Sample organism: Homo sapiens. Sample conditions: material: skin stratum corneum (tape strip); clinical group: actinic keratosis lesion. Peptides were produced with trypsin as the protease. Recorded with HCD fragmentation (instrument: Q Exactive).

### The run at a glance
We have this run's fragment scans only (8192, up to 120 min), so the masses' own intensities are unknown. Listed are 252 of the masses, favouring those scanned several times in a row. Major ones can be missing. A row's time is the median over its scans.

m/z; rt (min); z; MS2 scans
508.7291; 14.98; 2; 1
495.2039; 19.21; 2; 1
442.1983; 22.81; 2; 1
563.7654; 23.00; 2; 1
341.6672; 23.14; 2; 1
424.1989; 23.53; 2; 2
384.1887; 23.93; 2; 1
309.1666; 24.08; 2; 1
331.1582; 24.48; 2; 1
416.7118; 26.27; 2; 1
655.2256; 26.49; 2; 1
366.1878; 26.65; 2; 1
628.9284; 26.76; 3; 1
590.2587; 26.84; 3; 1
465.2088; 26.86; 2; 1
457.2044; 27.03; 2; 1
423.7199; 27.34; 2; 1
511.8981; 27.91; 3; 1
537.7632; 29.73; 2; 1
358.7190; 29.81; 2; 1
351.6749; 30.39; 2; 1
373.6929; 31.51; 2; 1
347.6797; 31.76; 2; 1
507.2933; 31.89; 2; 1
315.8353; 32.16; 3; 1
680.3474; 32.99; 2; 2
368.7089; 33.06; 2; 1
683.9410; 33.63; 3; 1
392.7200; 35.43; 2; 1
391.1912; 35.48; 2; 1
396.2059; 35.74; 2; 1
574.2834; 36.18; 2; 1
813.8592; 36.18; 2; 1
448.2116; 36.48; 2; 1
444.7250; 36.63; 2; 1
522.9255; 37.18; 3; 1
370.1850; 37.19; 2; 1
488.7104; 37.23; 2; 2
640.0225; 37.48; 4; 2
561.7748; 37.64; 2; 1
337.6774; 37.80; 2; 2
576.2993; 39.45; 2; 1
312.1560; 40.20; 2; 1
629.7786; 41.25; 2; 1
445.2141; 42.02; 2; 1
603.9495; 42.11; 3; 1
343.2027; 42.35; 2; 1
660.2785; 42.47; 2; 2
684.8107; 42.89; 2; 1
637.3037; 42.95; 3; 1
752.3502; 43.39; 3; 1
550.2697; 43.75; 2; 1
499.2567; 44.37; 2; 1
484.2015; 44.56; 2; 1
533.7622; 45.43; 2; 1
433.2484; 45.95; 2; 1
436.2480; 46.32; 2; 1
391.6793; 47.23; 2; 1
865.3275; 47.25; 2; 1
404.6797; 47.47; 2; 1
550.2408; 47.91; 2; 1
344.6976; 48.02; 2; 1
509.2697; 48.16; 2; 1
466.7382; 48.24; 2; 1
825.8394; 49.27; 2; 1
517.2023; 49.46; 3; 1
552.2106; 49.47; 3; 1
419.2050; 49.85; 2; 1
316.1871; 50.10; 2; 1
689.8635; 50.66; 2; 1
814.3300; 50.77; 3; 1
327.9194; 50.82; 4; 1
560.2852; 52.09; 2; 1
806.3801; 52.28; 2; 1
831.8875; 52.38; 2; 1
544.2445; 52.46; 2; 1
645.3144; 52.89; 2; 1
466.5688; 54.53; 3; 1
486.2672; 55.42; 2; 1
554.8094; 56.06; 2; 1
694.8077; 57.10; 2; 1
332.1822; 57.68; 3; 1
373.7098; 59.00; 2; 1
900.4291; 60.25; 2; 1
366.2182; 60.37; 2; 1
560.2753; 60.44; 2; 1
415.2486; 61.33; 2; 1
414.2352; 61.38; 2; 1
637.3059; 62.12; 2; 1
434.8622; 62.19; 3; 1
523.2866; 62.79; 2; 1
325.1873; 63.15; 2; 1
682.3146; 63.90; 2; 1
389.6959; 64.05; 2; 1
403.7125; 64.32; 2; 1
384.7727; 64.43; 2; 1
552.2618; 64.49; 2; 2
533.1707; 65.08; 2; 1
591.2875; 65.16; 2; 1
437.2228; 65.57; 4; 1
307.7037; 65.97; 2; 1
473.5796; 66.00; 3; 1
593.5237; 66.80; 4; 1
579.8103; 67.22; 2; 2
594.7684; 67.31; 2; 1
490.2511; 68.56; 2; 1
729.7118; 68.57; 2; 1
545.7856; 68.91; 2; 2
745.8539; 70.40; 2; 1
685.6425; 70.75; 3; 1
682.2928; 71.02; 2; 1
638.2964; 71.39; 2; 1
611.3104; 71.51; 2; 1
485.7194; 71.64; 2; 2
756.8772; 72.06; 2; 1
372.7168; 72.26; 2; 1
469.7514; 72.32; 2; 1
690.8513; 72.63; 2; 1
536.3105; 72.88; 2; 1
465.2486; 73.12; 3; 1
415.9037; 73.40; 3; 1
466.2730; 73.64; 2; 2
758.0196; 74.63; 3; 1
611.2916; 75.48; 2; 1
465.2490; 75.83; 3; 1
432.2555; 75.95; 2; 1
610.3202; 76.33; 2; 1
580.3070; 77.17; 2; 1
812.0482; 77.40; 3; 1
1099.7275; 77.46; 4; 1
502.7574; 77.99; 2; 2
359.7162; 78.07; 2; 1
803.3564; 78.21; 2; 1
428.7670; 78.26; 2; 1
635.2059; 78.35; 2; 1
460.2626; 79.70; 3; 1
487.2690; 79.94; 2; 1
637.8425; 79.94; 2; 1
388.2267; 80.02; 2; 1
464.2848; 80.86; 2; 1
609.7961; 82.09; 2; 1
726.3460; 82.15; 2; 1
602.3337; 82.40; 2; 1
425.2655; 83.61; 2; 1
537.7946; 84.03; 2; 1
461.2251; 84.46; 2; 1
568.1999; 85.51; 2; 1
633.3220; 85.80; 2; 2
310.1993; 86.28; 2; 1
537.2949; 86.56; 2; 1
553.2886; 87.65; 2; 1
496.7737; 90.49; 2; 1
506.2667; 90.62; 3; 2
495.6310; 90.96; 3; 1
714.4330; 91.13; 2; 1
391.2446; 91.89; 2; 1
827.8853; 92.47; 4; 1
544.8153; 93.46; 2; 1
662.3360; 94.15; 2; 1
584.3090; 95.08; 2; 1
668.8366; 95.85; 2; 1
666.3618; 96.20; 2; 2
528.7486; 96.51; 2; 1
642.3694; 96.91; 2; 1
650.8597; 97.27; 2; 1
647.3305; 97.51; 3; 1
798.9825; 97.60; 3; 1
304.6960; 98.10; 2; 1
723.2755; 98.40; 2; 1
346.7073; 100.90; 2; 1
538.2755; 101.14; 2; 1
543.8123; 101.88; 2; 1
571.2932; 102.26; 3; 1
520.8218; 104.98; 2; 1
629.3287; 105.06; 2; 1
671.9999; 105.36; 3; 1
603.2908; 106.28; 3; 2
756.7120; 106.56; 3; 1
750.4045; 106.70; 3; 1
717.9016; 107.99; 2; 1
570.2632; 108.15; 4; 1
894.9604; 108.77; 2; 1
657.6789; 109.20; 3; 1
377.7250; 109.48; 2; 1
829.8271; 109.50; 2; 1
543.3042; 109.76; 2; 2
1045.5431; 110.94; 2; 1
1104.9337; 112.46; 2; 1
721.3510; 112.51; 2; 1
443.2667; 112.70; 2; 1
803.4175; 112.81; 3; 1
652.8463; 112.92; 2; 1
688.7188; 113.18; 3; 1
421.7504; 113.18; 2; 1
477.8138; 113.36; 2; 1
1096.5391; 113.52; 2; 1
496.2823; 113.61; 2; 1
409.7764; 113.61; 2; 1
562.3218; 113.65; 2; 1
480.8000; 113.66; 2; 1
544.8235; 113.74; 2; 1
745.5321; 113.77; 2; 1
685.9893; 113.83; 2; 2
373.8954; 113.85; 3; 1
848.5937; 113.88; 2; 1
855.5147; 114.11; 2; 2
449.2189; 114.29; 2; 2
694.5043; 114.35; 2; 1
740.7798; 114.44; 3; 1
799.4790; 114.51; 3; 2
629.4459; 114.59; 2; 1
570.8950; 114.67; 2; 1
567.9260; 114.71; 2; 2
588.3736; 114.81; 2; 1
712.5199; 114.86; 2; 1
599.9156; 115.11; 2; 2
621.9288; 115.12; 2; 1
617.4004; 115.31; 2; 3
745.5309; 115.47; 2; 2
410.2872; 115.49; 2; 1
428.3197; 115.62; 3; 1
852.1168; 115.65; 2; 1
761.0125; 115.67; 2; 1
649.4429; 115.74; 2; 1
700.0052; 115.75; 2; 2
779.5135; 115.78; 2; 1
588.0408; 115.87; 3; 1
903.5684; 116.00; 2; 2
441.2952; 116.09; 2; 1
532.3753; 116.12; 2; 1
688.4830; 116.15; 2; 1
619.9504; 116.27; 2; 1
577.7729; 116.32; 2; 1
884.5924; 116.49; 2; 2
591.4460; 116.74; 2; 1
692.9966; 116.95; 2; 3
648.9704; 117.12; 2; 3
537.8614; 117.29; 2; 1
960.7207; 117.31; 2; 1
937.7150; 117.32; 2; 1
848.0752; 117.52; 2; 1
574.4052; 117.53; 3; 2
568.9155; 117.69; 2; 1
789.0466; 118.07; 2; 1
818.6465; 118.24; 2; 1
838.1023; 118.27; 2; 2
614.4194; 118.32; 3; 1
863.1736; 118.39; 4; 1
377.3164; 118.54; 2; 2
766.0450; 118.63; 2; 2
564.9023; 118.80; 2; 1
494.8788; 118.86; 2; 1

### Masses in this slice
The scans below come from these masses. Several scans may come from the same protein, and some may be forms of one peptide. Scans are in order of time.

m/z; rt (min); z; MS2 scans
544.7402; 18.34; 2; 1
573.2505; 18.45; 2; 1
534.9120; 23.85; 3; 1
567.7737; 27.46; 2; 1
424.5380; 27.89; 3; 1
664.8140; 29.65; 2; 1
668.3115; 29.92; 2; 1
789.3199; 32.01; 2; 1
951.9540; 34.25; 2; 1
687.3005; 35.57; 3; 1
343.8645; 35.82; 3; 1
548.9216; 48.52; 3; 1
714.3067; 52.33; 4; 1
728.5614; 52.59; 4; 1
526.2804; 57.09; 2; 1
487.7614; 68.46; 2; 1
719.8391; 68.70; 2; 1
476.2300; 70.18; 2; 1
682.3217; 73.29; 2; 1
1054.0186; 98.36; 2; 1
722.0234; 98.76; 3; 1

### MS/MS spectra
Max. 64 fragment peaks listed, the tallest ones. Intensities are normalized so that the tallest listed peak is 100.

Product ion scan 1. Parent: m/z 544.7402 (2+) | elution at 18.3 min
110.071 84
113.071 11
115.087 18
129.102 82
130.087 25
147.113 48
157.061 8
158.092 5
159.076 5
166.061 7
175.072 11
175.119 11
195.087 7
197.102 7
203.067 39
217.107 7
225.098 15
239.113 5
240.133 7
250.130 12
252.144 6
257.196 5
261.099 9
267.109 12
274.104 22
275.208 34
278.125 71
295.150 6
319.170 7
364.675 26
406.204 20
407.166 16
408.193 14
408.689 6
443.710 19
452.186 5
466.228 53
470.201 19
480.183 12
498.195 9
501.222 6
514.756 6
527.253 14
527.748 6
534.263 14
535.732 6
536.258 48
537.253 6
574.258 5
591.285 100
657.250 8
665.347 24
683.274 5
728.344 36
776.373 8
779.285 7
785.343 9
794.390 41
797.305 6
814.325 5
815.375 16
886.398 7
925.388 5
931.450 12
Candidates:
1. SDASHGQSGSR, probability 99%
Peak annotations:
mz,ion
110.071,H immonium
158.092,y1-NH3
159.076,int(AS)
175.072,a2
175.119,y1
195.087,int(HG)
197.102,int(SH-CO)
203.067,b2
225.098,int(SH)
274.104,b3
319.170,y3
364.675,y7^2
406.204,y4
408.193,y8^2
443.710,y9^2
470.201,a5
480.183,b5-H2O
498.195,b5
501.222,y10^2
534.263,y5
535.732,precursor-H2O^2
574.258,y6-NH3
591.285,y6
683.274,b7
728.344,y7
815.375,y8

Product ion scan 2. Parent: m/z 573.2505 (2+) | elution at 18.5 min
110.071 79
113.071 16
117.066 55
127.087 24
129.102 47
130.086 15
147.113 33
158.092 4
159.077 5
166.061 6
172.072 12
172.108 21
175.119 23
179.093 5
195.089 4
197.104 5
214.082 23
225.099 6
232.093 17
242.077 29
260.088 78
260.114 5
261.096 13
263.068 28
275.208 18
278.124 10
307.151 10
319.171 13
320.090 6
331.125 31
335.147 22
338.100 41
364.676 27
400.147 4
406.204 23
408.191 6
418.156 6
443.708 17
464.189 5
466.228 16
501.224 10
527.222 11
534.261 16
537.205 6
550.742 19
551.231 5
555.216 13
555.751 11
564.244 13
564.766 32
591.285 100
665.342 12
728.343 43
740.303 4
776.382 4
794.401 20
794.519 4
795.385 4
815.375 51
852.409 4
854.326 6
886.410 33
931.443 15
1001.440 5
Relative to scan 1, the neutral mass is about 57.02 Da heavier. Recurring here: that scan's y5, y6, y7, y7^2, y8, y8^2, y9^2 and y10^2. Shifted by that mass: scan 1's b2 to 260.088, b3 to 331.125, b5 to 555.216, b7 to 740.303.
Candidates:
1. [+57.0215]-SDASHGQSGSR, probability 90%
Peak annotations:
mz,ion
110.071,H immonium
117.066,a1
158.092,y1-NH3
159.077,int(AS)
175.119,y1
195.089,int(HG)
197.104,int(SH-CO)
225.099,int(SH)
232.093,a2
242.077,b2-H2O
260.088,b2
319.171,y3
331.125,b3
364.676,y7^2
400.147,b4-H2O
406.204,y4
408.191,y8^2
418.156,b4
443.708,y9^2
501.224,y10^2
527.222,a5
534.261,y5
537.205,b5-H2O
555.216,b5
564.244,precursor-H2O^2
591.285,y6
728.343,y7
740.303,b7
815.375,y8
886.410,y9
1001.440,y10

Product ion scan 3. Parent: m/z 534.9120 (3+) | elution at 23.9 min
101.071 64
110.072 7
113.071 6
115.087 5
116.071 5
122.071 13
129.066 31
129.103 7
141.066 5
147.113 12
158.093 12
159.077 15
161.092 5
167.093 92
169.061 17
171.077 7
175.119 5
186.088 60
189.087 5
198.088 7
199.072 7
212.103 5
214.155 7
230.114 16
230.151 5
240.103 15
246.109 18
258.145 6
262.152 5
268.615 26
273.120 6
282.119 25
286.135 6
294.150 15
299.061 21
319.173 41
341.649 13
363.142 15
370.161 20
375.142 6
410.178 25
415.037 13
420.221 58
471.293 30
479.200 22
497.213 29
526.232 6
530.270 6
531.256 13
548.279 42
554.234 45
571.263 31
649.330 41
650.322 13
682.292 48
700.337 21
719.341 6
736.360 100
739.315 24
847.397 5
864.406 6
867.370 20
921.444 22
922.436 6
Candidates:
1. [+57.0215]-HSQSGQGQSTQTGSR, probability 40%
2. H[+57.0215]SQSGQGQSTQTGSR, probability 30%
3. something else, probability 30%
Peak annotations for the first candidate:
mz,ion
101.071,Q immonium
110.072,H immonium
141.066,int(TG-H2O)
158.093,y1-NH3
159.077,int(TG)
161.092,int(ST-CO)
167.093,a1
171.077,int(ST-H2O)
175.119,y1
186.088,int(GQ)
189.087,int(ST)
212.103,int(TQ-H2O)
230.114,int(TQ)
240.103,b4-H2O^2
246.109,int(TGS)
262.152,y2
268.615,b5-H2O^2
273.120,int(QSG)
282.119,b2
319.173,y3
341.649,b6^2
370.161,b7^2
410.178,b3
420.221,y4
479.200,b4-H2O
497.213,b4
530.270,y5-H2O
531.256,y5-NH3
548.279,y5
554.234,b5
649.330,y6
682.292,b6
719.341,y7-NH3
736.360,y7
739.315,b7
847.397,y8-NH3
867.370,b8
921.444,y9

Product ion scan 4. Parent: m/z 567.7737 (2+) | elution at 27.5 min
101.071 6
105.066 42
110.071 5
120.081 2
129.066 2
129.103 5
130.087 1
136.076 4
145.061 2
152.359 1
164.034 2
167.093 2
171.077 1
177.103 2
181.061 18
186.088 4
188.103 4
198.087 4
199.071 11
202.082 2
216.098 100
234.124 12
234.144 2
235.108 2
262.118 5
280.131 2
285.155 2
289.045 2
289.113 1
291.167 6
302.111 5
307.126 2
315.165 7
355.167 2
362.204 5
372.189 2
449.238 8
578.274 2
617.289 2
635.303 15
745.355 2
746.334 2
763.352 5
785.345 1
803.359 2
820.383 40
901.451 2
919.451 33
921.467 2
Candidates:
1. SQVGQGESAGSK, probability 99%
Peak annotations:
mz,ion
101.071,Q immonium
129.066,int(AG)
129.103,y1-H2O
130.087,y1-NH3
145.061,int(GS)
186.088,int(GQ)
188.103,a2
198.087,b2-H2O
199.071,b2-NH3
216.098,b2
234.144,y2
285.155,int(QVG)
291.167,y3
315.165,b3
355.167,b4-NH3
362.204,y4
372.189,b4
449.238,y5
578.274,y6
617.289,y7-H2O
635.303,y7
745.355,y8-H2O
746.334,y8-NH3
763.352,y8
803.359,y9-NH3
820.383,y9
901.451,y10-H2O
919.451,y10

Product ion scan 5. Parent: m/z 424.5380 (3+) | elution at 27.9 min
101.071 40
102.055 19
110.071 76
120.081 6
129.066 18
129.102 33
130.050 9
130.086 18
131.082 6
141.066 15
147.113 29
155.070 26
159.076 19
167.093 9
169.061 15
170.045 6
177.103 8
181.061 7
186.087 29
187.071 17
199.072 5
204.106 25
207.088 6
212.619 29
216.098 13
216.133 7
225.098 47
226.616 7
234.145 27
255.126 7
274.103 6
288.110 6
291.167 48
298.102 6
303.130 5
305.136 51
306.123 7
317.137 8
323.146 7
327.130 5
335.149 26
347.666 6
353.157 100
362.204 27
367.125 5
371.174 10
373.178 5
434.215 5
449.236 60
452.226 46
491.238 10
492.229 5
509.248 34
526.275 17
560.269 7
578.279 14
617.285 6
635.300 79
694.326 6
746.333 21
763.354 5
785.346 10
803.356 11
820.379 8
Against scan 4, the neutral mass is about 137.06 Da heavier. Recurring here: that scan's y2, y3, y4, y5, y6, y7, y8 and y9. Moved by the same mass: that scan's b2 to 353.157 (b3 here), b3 to 452.226 (b4 here), b4 to 509.248 (b5 here).
Candidates:
1. HSQVGQGESAGSK, probability 99%
Peak annotations:
mz,ion
101.071,Q immonium
102.055,E immonium
110.071,H immonium
129.066,int(AG)
129.102,y1-H2O
130.086,y1-NH3
131.082,int(SA-CO)
141.066,int(SA-H2O)
147.113,y1
159.076,int(SA)
169.061,int(GE-H2O)
186.087,int(GQ)
187.071,int(GE)
207.088,b2-H2O
216.098,int(SQ)
216.133,y2-H2O
225.098,b2
226.616,b4^2
234.145,y2
255.126,b5^2
274.103,int(GES)
291.167,y3
303.130,int(SAGS)
335.149,b3-H2O
347.666,b7^2
353.157,b3
362.204,y4
373.178,y8-H2O^2
434.215,b4-H2O
449.236,y5
452.226,b4
491.238,b5-H2O
509.248,b5
560.269,y6-H2O
578.279,y6
617.285,y7-H2O
635.300,y7
694.326,b7
746.333,y8-NH3
763.354,y8
803.356,y9-NH3
820.379,y9

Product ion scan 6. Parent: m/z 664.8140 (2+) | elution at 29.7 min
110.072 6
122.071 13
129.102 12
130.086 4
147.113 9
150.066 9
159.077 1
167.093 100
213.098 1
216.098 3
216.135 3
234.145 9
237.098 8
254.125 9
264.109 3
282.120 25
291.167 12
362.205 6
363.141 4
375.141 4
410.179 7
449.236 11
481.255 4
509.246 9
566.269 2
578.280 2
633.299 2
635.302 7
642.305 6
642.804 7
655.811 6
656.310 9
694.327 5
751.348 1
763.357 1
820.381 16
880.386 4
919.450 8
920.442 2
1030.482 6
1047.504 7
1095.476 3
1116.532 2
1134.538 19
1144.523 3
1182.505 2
Against scan 5, this peptide measures about 57.02 Da heavier. The peaks in common include that scan's y2, y3, y4, y5, y6, y7, y8 and y9. Moved by the same mass: scan 5's b2 to 282.120, b3 to 410.179, b4 to 509.246, b5 to 566.269, b7 to 751.348.
Candidates:
1. H[+57.0215]SQVGQGESAGSK, probability 70%
2. [+57.0215]-HSQVGQGESAGSK, probability 20%
Peak annotations for the first candidate:
mz,ion
110.072,H immonium
129.102,y1-H2O
130.086,y1-NH3
147.113,y1
159.077,int(SA)
167.093,a1
216.098,int(SQ)
216.135,y2-H2O
234.145,y2
254.125,a2
264.109,b2-H2O
282.120,b2
291.167,y3
362.205,y4
410.179,b3
449.236,y5
481.255,a4
509.246,b4
566.269,b5
578.280,y6
635.302,y7
655.811,precursor-H2O^2
656.310,precursor-H2O^2 iso1
694.327,b6
751.348,b7
763.357,y8
820.381,y9
880.386,b8
919.450,y10
1030.482,y11-NH3
1047.504,y11
1095.476,b11
1116.532,y12-H2O
1134.538,y12
1182.505,b12

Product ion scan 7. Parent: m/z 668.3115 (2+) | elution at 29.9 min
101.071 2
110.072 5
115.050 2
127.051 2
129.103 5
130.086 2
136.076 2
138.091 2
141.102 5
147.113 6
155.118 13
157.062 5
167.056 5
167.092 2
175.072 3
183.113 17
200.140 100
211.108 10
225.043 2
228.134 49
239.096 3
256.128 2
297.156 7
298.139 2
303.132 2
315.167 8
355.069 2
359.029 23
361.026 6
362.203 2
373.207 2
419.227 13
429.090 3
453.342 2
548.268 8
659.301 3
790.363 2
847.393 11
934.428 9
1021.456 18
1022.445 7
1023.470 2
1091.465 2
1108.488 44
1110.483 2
Candidates:
1. NLSSSGNQEGSQK, probability 99%
Peak annotations:
mz,ion
101.071,Q immonium
129.103,y1-H2O
130.086,y1-NH3
147.113,y1
157.062,int(SS-H2O)
175.072,int(SS)
200.140,a2
211.108,b2-NH3
228.134,b2
297.156,b3-H2O
298.139,b3-NH3
315.167,b3
362.203,y3
419.227,y4
548.268,y5
659.301,precursor-H2O^2
790.363,y7
847.393,y8
934.428,y9
1021.456,y10
1091.465,y11-NH3
1108.488,y11

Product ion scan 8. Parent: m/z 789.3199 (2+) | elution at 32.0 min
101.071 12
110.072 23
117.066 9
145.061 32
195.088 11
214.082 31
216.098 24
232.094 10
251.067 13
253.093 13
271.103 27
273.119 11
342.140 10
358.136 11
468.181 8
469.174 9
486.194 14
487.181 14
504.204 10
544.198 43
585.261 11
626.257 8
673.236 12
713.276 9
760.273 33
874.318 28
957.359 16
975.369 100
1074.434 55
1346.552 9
Candidates:
1. GSSGSQVTNSEGHSED, probability 99%
Peak annotations:
mz,ion
101.071,Q immonium
110.072,H immonium
117.066,a2
145.061,b2
195.088,int(GH)
214.082,b3-H2O
216.098,int(SQ)
232.094,b3
271.103,b4-H2O
273.119,int(GSQ)
358.136,b5-H2O
469.174,y4-H2O
486.194,b6-H2O
487.181,y4
504.204,b6
544.198,y5
585.261,b7-H2O
673.236,y6
760.273,y7
874.318,y8
957.359,y9-H2O
975.369,y9
1074.434,y10
1346.552,y13

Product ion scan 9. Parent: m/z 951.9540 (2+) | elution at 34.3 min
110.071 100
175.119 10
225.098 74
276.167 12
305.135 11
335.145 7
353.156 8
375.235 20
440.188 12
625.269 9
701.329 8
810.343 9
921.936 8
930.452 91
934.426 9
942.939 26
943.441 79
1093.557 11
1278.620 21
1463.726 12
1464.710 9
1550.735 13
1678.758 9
Candidates:
1. HSQSGQGQSTQTGSR[+0.9840]VTR, probability 90%
Peak annotations:
mz,ion
110.071,H immonium
175.119,y1
225.098,b2
276.167,y2
335.145,b3-H2O
353.156,b3
375.235,y3
440.188,b4
625.269,b6
810.343,b8
942.939,precursor-H2O^2
943.441,precursor-NH3^2
1093.557,y10
1463.726,y14
1550.735,y15

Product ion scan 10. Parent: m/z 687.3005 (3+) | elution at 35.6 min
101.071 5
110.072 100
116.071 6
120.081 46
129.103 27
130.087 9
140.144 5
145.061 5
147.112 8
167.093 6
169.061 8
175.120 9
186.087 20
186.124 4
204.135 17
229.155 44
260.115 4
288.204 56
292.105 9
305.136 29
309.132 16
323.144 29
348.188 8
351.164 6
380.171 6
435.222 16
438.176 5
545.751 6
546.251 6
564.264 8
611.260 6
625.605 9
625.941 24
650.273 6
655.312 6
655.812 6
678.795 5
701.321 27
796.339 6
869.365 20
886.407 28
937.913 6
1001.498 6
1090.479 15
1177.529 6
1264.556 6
Candidates:
1. GQHGSGSGQSSGFGQHESGSGK, probability 99%
Peak annotations:
mz,ion
101.071,Q immonium
110.072,H immonium
120.081,F immonium
129.103,y1-H2O
130.087,y1-NH3
145.061,int(GS)
147.112,y1
169.061,b2-NH3
186.087,b2
186.124,y2-H2O
204.135,y2
305.136,b3-H2O
323.144,b3
348.188,y4
351.164,y7^2
380.171,b4
435.222,y5
545.751,y11^2
546.251,y6-H2O
564.264,y6
611.260,b7
625.605,y20^3
650.273,b8-H2O
701.321,y7
796.339,b9
869.365,y19^2
886.407,y9
937.913,y20^2
1090.479,y11
1177.529,y12
1264.556,y13

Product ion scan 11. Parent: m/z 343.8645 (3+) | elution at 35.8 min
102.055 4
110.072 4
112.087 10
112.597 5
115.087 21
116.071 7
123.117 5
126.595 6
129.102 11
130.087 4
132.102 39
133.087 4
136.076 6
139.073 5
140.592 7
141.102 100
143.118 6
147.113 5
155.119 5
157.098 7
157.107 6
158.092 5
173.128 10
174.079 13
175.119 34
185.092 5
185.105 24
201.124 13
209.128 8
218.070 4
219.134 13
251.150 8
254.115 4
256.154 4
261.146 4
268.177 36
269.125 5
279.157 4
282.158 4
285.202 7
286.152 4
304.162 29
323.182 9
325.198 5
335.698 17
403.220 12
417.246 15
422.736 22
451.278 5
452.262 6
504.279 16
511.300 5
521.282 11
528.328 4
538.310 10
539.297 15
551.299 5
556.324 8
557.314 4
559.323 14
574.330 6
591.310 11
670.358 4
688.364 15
Candidates:
1. [+57.0215]-KRPSSLER, probability 80%
2. something else, probability 20%
Peak annotations:
mz,ion
102.055,E immonium
112.087,R-NH3 immonium
157.107,y1-H2O
158.092,y1-NH3
175.119,y1
209.128,y3^2
282.158,y7^3
286.152,y2-H2O
304.162,y2
325.198,b2-NH3
417.246,y3
422.736,y7^2
504.279,y4
591.310,y5
670.358,y6-H2O
688.364,y6

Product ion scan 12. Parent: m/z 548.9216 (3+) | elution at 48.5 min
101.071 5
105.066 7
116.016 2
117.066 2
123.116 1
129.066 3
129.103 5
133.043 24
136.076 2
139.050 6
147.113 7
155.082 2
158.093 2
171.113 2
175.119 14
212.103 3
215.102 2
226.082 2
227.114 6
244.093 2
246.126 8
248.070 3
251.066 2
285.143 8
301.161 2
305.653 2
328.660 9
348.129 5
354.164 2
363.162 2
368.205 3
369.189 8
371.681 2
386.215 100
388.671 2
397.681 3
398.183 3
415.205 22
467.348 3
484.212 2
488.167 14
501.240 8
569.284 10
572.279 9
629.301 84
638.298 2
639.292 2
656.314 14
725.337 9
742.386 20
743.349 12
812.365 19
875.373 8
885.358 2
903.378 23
Candidates:
1. [+57.0215]-SRNPGSSC[+57.0215]IGADPNR, probability 75%
2. something else, probability 25%
Peak annotations:
mz,ion
101.071,int(GA-CO)
117.066,a1
129.066,int(GA)
133.043,C(cam) immonium
155.082,int(PG)
158.093,y1-NH3
171.113,int(IG)
175.119,y1
212.103,int(NP)
244.093,int(GAD)
248.070,int(SC[+57.0215])
285.143,b5^2
301.161,b2
328.660,b6^2
368.205,y3-H2O
369.189,y3-NH3
386.215,y3
398.183,b3-NH3
415.205,b3
484.212,y4-NH3
501.240,y4
569.284,b5
572.279,y5
629.301,y6
638.298,b6-H2O
639.292,b6-NH3
656.314,b6
725.337,b7-H2O
742.386,y7
743.349,b7
885.358,b8-H2O
903.378,b8

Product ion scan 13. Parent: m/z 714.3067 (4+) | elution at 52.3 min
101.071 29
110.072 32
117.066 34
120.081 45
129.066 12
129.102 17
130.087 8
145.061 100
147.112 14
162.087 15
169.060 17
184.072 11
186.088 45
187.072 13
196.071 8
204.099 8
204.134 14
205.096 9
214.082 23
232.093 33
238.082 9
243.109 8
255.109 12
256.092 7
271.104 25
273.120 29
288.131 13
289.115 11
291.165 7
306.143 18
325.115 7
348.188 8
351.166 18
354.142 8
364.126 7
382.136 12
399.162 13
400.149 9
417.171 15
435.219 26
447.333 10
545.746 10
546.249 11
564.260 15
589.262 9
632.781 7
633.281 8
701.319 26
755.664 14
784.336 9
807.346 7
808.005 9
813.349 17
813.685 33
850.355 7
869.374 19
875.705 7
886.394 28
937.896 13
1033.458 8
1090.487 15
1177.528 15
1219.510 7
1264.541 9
Compared with scan 10, the neutral mass is about 794.32 Da heavier. Recurring here: scan 10's y7^2, y9, y11, y11^2, y12, y13, y19^2 and y20^2.
Candidates:
1. SGSGQSSGFGQHGSGSGQSSGFGQHESGSGK, probability 99%
Peak annotations:
mz,ion
101.071,Q immonium
110.072,H immonium
117.066,a2
120.081,F immonium
129.102,y1-H2O
130.087,y1-NH3
145.061,b2
147.112,y1
186.088,int(GQ)
204.099,a3
204.134,y2
205.096,int(GF)
214.082,b3-H2O
232.093,b3
255.109,int(SGQ-H2O)
271.104,b4-H2O
273.120,int(SGQ)
289.115,b4
291.165,y3
348.188,y4
351.166,y7^2
354.142,int(HES)
399.162,b5-H2O
400.149,b5-NH3
417.171,b5
435.219,y5
545.746,y11^2
546.249,y6-H2O
564.260,y6
589.262,y12^2
632.781,y13^2
633.281,y13^2 iso1
701.319,y7
784.336,y25^3
807.346,b26^3
813.349,y26^3
813.685,y26^3 iso1
869.374,y19^2
886.394,y9
937.896,y20^2
1033.458,y10
1090.487,y11
1177.528,y12
1219.510,y26^2
1264.541,y13

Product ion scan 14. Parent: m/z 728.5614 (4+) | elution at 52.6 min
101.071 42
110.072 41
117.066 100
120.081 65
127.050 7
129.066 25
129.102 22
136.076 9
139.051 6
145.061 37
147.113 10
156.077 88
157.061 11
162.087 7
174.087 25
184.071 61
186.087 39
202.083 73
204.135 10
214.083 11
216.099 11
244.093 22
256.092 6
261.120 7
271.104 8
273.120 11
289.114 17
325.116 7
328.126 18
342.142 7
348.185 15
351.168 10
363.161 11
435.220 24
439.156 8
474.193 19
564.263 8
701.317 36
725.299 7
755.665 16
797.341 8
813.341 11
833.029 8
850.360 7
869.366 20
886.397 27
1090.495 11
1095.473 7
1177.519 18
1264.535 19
Relative to scan 13, this peptide measures about 57.02 Da heavier. Recurring here: that scan's y7, y7^2, y9, y11, y12, y13, y19^2 and y26^3. Moved by the same mass: scan 13's b2 to 202.083, b3 to 289.114, b5 to 474.193.
Candidates:
1. [+57.0215]-SGSGQSSGFGQHGSGSGQSSGFGQHESGSGK, probability 90%
Peak annotations:
mz,ion
101.071,Q immonium
110.072,H immonium
117.066,a1
120.081,F immonium
129.102,y1-H2O
145.061,b1
147.113,y1
174.087,a2
184.071,b2-H2O
186.087,int(GQ)
202.083,b2
204.135,y2
216.099,int(QS)
261.120,a3
271.104,b3-H2O
273.120,int(SGQ)
289.114,b3
328.126,b4-H2O
348.185,y4
351.168,y7^2
435.220,y5
474.193,b5
564.263,y6
701.317,y7
797.341,y17^2
813.341,y26^3
869.366,y19^2
886.397,y9
1090.495,y11
1095.473,y23-NH3^2
1177.519,y12
1264.535,y13

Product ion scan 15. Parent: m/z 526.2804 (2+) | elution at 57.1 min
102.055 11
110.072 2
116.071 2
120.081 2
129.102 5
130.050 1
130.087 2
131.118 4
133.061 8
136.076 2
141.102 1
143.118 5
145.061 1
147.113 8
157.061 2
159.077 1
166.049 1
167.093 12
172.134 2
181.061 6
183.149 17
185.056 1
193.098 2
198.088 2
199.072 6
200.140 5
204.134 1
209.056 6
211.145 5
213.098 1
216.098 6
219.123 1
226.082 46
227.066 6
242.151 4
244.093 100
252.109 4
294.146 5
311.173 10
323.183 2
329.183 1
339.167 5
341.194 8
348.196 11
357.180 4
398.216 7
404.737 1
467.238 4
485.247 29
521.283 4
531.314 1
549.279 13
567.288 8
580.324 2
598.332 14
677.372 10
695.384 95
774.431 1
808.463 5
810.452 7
Candidates:
1. ENLPISGH[+57.0215]K, probability 75%
2. something else, probability 25%
Peak annotations:
mz,ion
102.055,a1
110.072,H immonium
129.102,y1-H2O
130.087,y1-NH3
145.061,int(SG)
147.113,y1
183.149,int(LP-CO)
211.145,int(LP)
216.098,a2
226.082,b2-H2O
227.066,b2-NH3
244.093,b2
252.109,int(GH[+57.0215])
323.183,y2-H2O
329.183,a3
339.167,b3-H2O
341.194,y2
348.196,y6^2
357.180,b3
398.216,y3
404.737,y7^2
467.238,y4-H2O
485.247,y4
549.279,int(PISGH[+57.0215])
580.324,y5-H2O
598.332,y5
677.372,y6-H2O
695.384,y6
808.463,y7

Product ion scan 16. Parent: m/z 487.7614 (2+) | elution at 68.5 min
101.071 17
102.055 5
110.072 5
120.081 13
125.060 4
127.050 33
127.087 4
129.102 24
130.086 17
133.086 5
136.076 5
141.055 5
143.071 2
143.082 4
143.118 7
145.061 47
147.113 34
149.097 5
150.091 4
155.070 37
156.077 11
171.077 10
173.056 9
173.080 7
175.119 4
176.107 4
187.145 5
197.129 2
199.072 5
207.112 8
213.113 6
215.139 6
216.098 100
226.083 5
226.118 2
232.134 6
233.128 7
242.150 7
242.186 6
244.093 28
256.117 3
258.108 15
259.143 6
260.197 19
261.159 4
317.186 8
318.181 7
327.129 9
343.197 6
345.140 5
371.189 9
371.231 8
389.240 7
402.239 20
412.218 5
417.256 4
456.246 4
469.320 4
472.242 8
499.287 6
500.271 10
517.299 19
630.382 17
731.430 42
Candidates:
1. [+57.0215]-DATIQELK, probability 85%
2. something else, probability 15%
Peak annotations:
mz,ion
101.071,Q immonium
102.055,E immonium
129.102,y1-H2O
130.086,y1-NH3
145.061,a1
147.113,y1
173.056,b1
187.145,int(TI-CO)
197.129,int(TI-H2O)
215.139,int(TI)
216.098,a2
226.083,b2-H2O
242.150,int(IQ)
242.186,y2-H2O
244.093,b2
258.108,int(QE)
260.197,y2
327.129,b3-H2O
343.197,int(TIQ)
345.140,b3
371.231,y3-H2O
389.240,y3
472.242,int(TIQE)
499.287,y4-H2O
500.271,y4-NH3
517.299,y4
630.382,y5
731.430,y6

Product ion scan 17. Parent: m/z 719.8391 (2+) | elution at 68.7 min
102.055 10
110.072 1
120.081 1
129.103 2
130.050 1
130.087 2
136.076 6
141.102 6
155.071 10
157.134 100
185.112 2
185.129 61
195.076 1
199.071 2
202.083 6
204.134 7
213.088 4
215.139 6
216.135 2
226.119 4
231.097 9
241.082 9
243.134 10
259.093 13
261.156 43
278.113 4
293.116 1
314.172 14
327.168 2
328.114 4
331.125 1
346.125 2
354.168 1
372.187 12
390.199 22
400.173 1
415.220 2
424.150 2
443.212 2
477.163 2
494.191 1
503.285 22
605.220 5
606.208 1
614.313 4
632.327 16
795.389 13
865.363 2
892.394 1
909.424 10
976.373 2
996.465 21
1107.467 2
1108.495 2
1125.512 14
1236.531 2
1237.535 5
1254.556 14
Candidates:
1. ALEESNYELE[+57.0215]GK, probability 70%
2. something else, probability 30%
Peak annotations:
mz,ion
102.055,E immonium
129.103,y1-H2O
130.087,y1-NH3
136.076,Y immonium
157.134,a2
185.129,b2
202.083,int(SN)
204.134,y2
215.139,int(LE-CO)
231.097,int(EE-CO)
241.082,int(EE-H2O)
243.134,int(LE)
259.093,int(EE)
278.113,int(NY)
293.116,int(YE)
314.172,b3
328.114,int(EES-H2O)
331.125,int(ESN)
346.125,int(EES)
372.187,y3-H2O
390.199,y3
415.220,a4
443.212,b4
494.191,int(ESNY)
503.285,y4
614.313,y5-H2O
632.327,y5
795.389,y6
909.424,y7
996.465,y8
1125.512,y9
1236.531,y10-H2O
1237.535,y10-NH3
1254.556,y10

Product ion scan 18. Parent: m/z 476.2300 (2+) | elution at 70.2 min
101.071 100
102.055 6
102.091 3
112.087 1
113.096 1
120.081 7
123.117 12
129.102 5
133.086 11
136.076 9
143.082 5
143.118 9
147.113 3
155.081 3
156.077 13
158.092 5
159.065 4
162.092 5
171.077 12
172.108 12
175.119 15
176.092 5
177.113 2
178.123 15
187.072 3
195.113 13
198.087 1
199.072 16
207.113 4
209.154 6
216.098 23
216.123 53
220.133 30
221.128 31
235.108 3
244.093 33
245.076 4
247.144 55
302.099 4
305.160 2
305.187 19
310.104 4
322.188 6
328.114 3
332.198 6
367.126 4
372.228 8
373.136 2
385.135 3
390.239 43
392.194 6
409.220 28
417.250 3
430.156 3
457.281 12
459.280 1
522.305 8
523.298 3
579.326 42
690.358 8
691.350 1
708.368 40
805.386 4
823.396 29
Candidates:
1. [+57.0215]-ADEGISFR, probability 85%
2. something else, probability 15%
Peak annotations:
mz,ion
101.071,a1
102.055,E immonium
112.087,R-NH3 immonium
120.081,F immonium
158.092,y1-NH3
175.119,y1
187.072,int(EG)
207.113,int(SF-CO)
216.098,a2
235.108,int(SF)
244.093,b2
245.076,int(DE)
302.099,int(DEG)
305.160,y2-NH3
322.188,y2
373.136,b3
392.194,y3-NH3
409.220,y3
430.156,b4
522.305,y4
579.326,y5
690.358,y6-H2O
708.368,y6
805.386,y7-H2O
823.396,y7

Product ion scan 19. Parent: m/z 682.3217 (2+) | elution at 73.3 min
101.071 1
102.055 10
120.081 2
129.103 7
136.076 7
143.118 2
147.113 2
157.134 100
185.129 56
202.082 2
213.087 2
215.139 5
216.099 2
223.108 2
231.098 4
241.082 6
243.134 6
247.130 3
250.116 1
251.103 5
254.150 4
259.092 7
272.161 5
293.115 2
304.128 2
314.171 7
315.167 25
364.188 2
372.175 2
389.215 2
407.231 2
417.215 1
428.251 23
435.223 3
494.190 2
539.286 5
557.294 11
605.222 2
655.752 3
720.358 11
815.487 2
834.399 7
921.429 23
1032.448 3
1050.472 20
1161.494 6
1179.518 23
Candidates:
1. ALEESNYELE[-18.0106]GK, probability 85%
2. something else, probability 15%
Peak annotations:
mz,ion
102.055,E immonium
129.103,y1-H2O
136.076,Y immonium
147.113,y1
157.134,a2
185.129,b2
202.082,int(SN)
215.139,int(LE-CO)
231.098,int(EE-CO)
241.082,int(EE-H2O)
243.134,int(LE)
259.092,int(EE)
293.115,int(YE)
314.171,b3
315.167,y3
372.175,int(LEE)
428.251,y4
494.190,int(ESNY)
539.286,y5-H2O
557.294,y5
720.358,y6
834.399,y7
921.429,y8
1032.448,b9-NH3
1050.472,y9
1179.518,y10

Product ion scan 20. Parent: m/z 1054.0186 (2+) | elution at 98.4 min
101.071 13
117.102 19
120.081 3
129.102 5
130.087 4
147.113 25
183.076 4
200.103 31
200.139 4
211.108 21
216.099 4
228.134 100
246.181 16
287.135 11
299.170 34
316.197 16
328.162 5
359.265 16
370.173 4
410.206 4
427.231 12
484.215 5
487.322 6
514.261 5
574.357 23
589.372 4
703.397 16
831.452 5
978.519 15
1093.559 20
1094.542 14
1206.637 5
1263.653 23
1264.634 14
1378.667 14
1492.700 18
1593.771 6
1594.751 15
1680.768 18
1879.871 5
Candidates:
1. VQAQSTNDGLDFQESQLVK, probability 99%
Peak annotations:
mz,ion
101.071,Q immonium
120.081,F immonium
129.102,y1-H2O
130.087,y1-NH3
147.113,y1
200.103,int(QA)
200.139,a2
211.108,b2-NH3
216.099,int(QS)
228.134,b2
246.181,y2
287.135,int(AQS)
299.170,b3
328.162,int(QAQ)
359.265,y3
410.206,b4-NH3
427.231,b4
487.322,y4
514.261,b5
574.357,y5
703.397,y6
831.452,y7
978.519,y8
1093.559,y9
1206.637,y10
1263.653,y11
1378.667,y12
1492.700,y13
1593.771,y14
1879.871,y17

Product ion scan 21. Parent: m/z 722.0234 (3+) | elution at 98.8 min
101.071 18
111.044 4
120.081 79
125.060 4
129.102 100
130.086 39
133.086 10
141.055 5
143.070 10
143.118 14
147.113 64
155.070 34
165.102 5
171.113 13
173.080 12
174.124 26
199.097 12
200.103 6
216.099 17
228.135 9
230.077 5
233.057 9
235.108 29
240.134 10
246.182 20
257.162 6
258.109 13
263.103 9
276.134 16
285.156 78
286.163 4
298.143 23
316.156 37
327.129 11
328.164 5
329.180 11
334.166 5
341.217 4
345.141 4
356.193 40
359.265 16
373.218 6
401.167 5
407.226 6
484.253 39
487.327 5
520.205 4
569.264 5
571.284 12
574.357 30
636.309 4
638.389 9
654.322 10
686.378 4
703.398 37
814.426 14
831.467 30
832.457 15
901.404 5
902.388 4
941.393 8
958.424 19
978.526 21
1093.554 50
Compared with scan 20, the neutral mass is about 57.03 Da heavier. Recurring here: scan 20's y1, y2, y3, y4, y5, y6, y8 and y9. Moved by the same mass: scan 20's b2 to 285.156, b3 to 356.193, b4 to 484.253, b5 to 571.284.
Candidates:
1. [+57.0215]-VQAQSTNDGLDFQESQLVK, probability 75%
2. something else, probability 25%
Peak annotations:
mz,ion
101.071,Q immonium
120.081,F immonium
129.102,a1
130.086,y1-NH3
143.118,int(GL-CO)
147.113,y1
171.113,int(GL)
200.103,int(QA)
216.099,int(QS)
230.077,int(ND)
235.108,int(DF-CO)
246.182,y2
257.162,a2
258.109,int(QE)
263.103,int(DF)
276.134,int(FQ)
285.156,b2
327.129,int(QES-H2O)
328.164,int(QAQ)
329.180,int(SQL)
341.217,int(QLV)
345.141,int(QES)
356.193,b3
359.265,y3
401.167,int(DGLD)
407.226,y7-H2O^2
484.253,b4
487.327,y4
520.205,int(DFQE)
571.284,b5
574.357,y5
654.322,b6-H2O
686.378,y6-NH3
703.398,y6
814.426,y7-NH3
901.404,b8
941.393,b9-NH3
958.424,b9
978.526,y8
1093.554,y9

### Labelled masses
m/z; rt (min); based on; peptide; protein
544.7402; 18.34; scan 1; SDASHGQSGSR; FLG
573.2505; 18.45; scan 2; [+57.0215]-SDASHGQSGSR; FLG
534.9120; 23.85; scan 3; [+57.0215]-HSQSGQGQSTQTGSR (only a guess); FLG2, if the peptide is right
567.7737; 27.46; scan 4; SQVGQGESAGSK; FLG
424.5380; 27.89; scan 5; HSQVGQGESAGSK; FLG
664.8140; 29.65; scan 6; H[+57.0215]SQVGQGESAGSK (site uncertain); FLG
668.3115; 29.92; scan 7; NLSSSGNQEGSQK; FLG2
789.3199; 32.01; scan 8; GSSGSQVTNSEGHSED; FLG
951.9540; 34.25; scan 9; HSQSGQGQSTQTGSR[+0.9840]VTR; FLG2
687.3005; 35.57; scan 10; GQHGSGSGQSSGFGQHESGSGK; FLG2
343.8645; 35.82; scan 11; [+57.0215]-KRPSSLER (uncertain); FLG, if the peptide is right
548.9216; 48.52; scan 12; [+57.0215]-SRNPGSSC[+57.0215]IGADPNR (uncertain); CPA4, if the peptide is right
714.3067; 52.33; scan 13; SGSGQSSGFGQHGSGSGQSSGFGQHESGSGK; FLG2
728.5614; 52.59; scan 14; [+57.0215]-SGSGQSSGFGQHGSGSGQSSGFGQHESGSGK; FLG2
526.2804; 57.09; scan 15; ENLPISGH[+57.0215]K (uncertain); FLG, if the peptide is right
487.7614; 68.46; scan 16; [+57.0215]-DATIQELK; TUFT1
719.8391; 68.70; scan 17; ALEESNYELE[+57.0215]GK (uncertain); KRT10 (or a close relative), if the peptide is right
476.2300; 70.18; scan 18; [+57.0215]-ADEGISFR; PRDX1
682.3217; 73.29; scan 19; ALEESNYELE[-18.0106]GK; KRT10 (or a close relative)
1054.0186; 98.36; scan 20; VQAQSTNDGLDFQESQLVK; NEU2
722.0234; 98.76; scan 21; [+57.0215]-VQAQSTNDGLDFQESQLVK (uncertain); NEU2, if the peptide is right

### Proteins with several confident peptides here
- Scans 1, 2, 4, 5, 6 and 8: 4 peptides of Filaggrin (FLG, P20930). These scans cover residues 555-565, 1389-1404 and 1573-1585 of its 4061 residues. Scans 11 and 15 may belong here too.
- Scans 7, 9, 10, 13 and 14: 4 peptides of Filaggrin-2 (FLG2, Q5D862). These scans cover residues 167-179, 953-983 and 1249-1266 of its 2391 residues. Scan 3 may belong here too.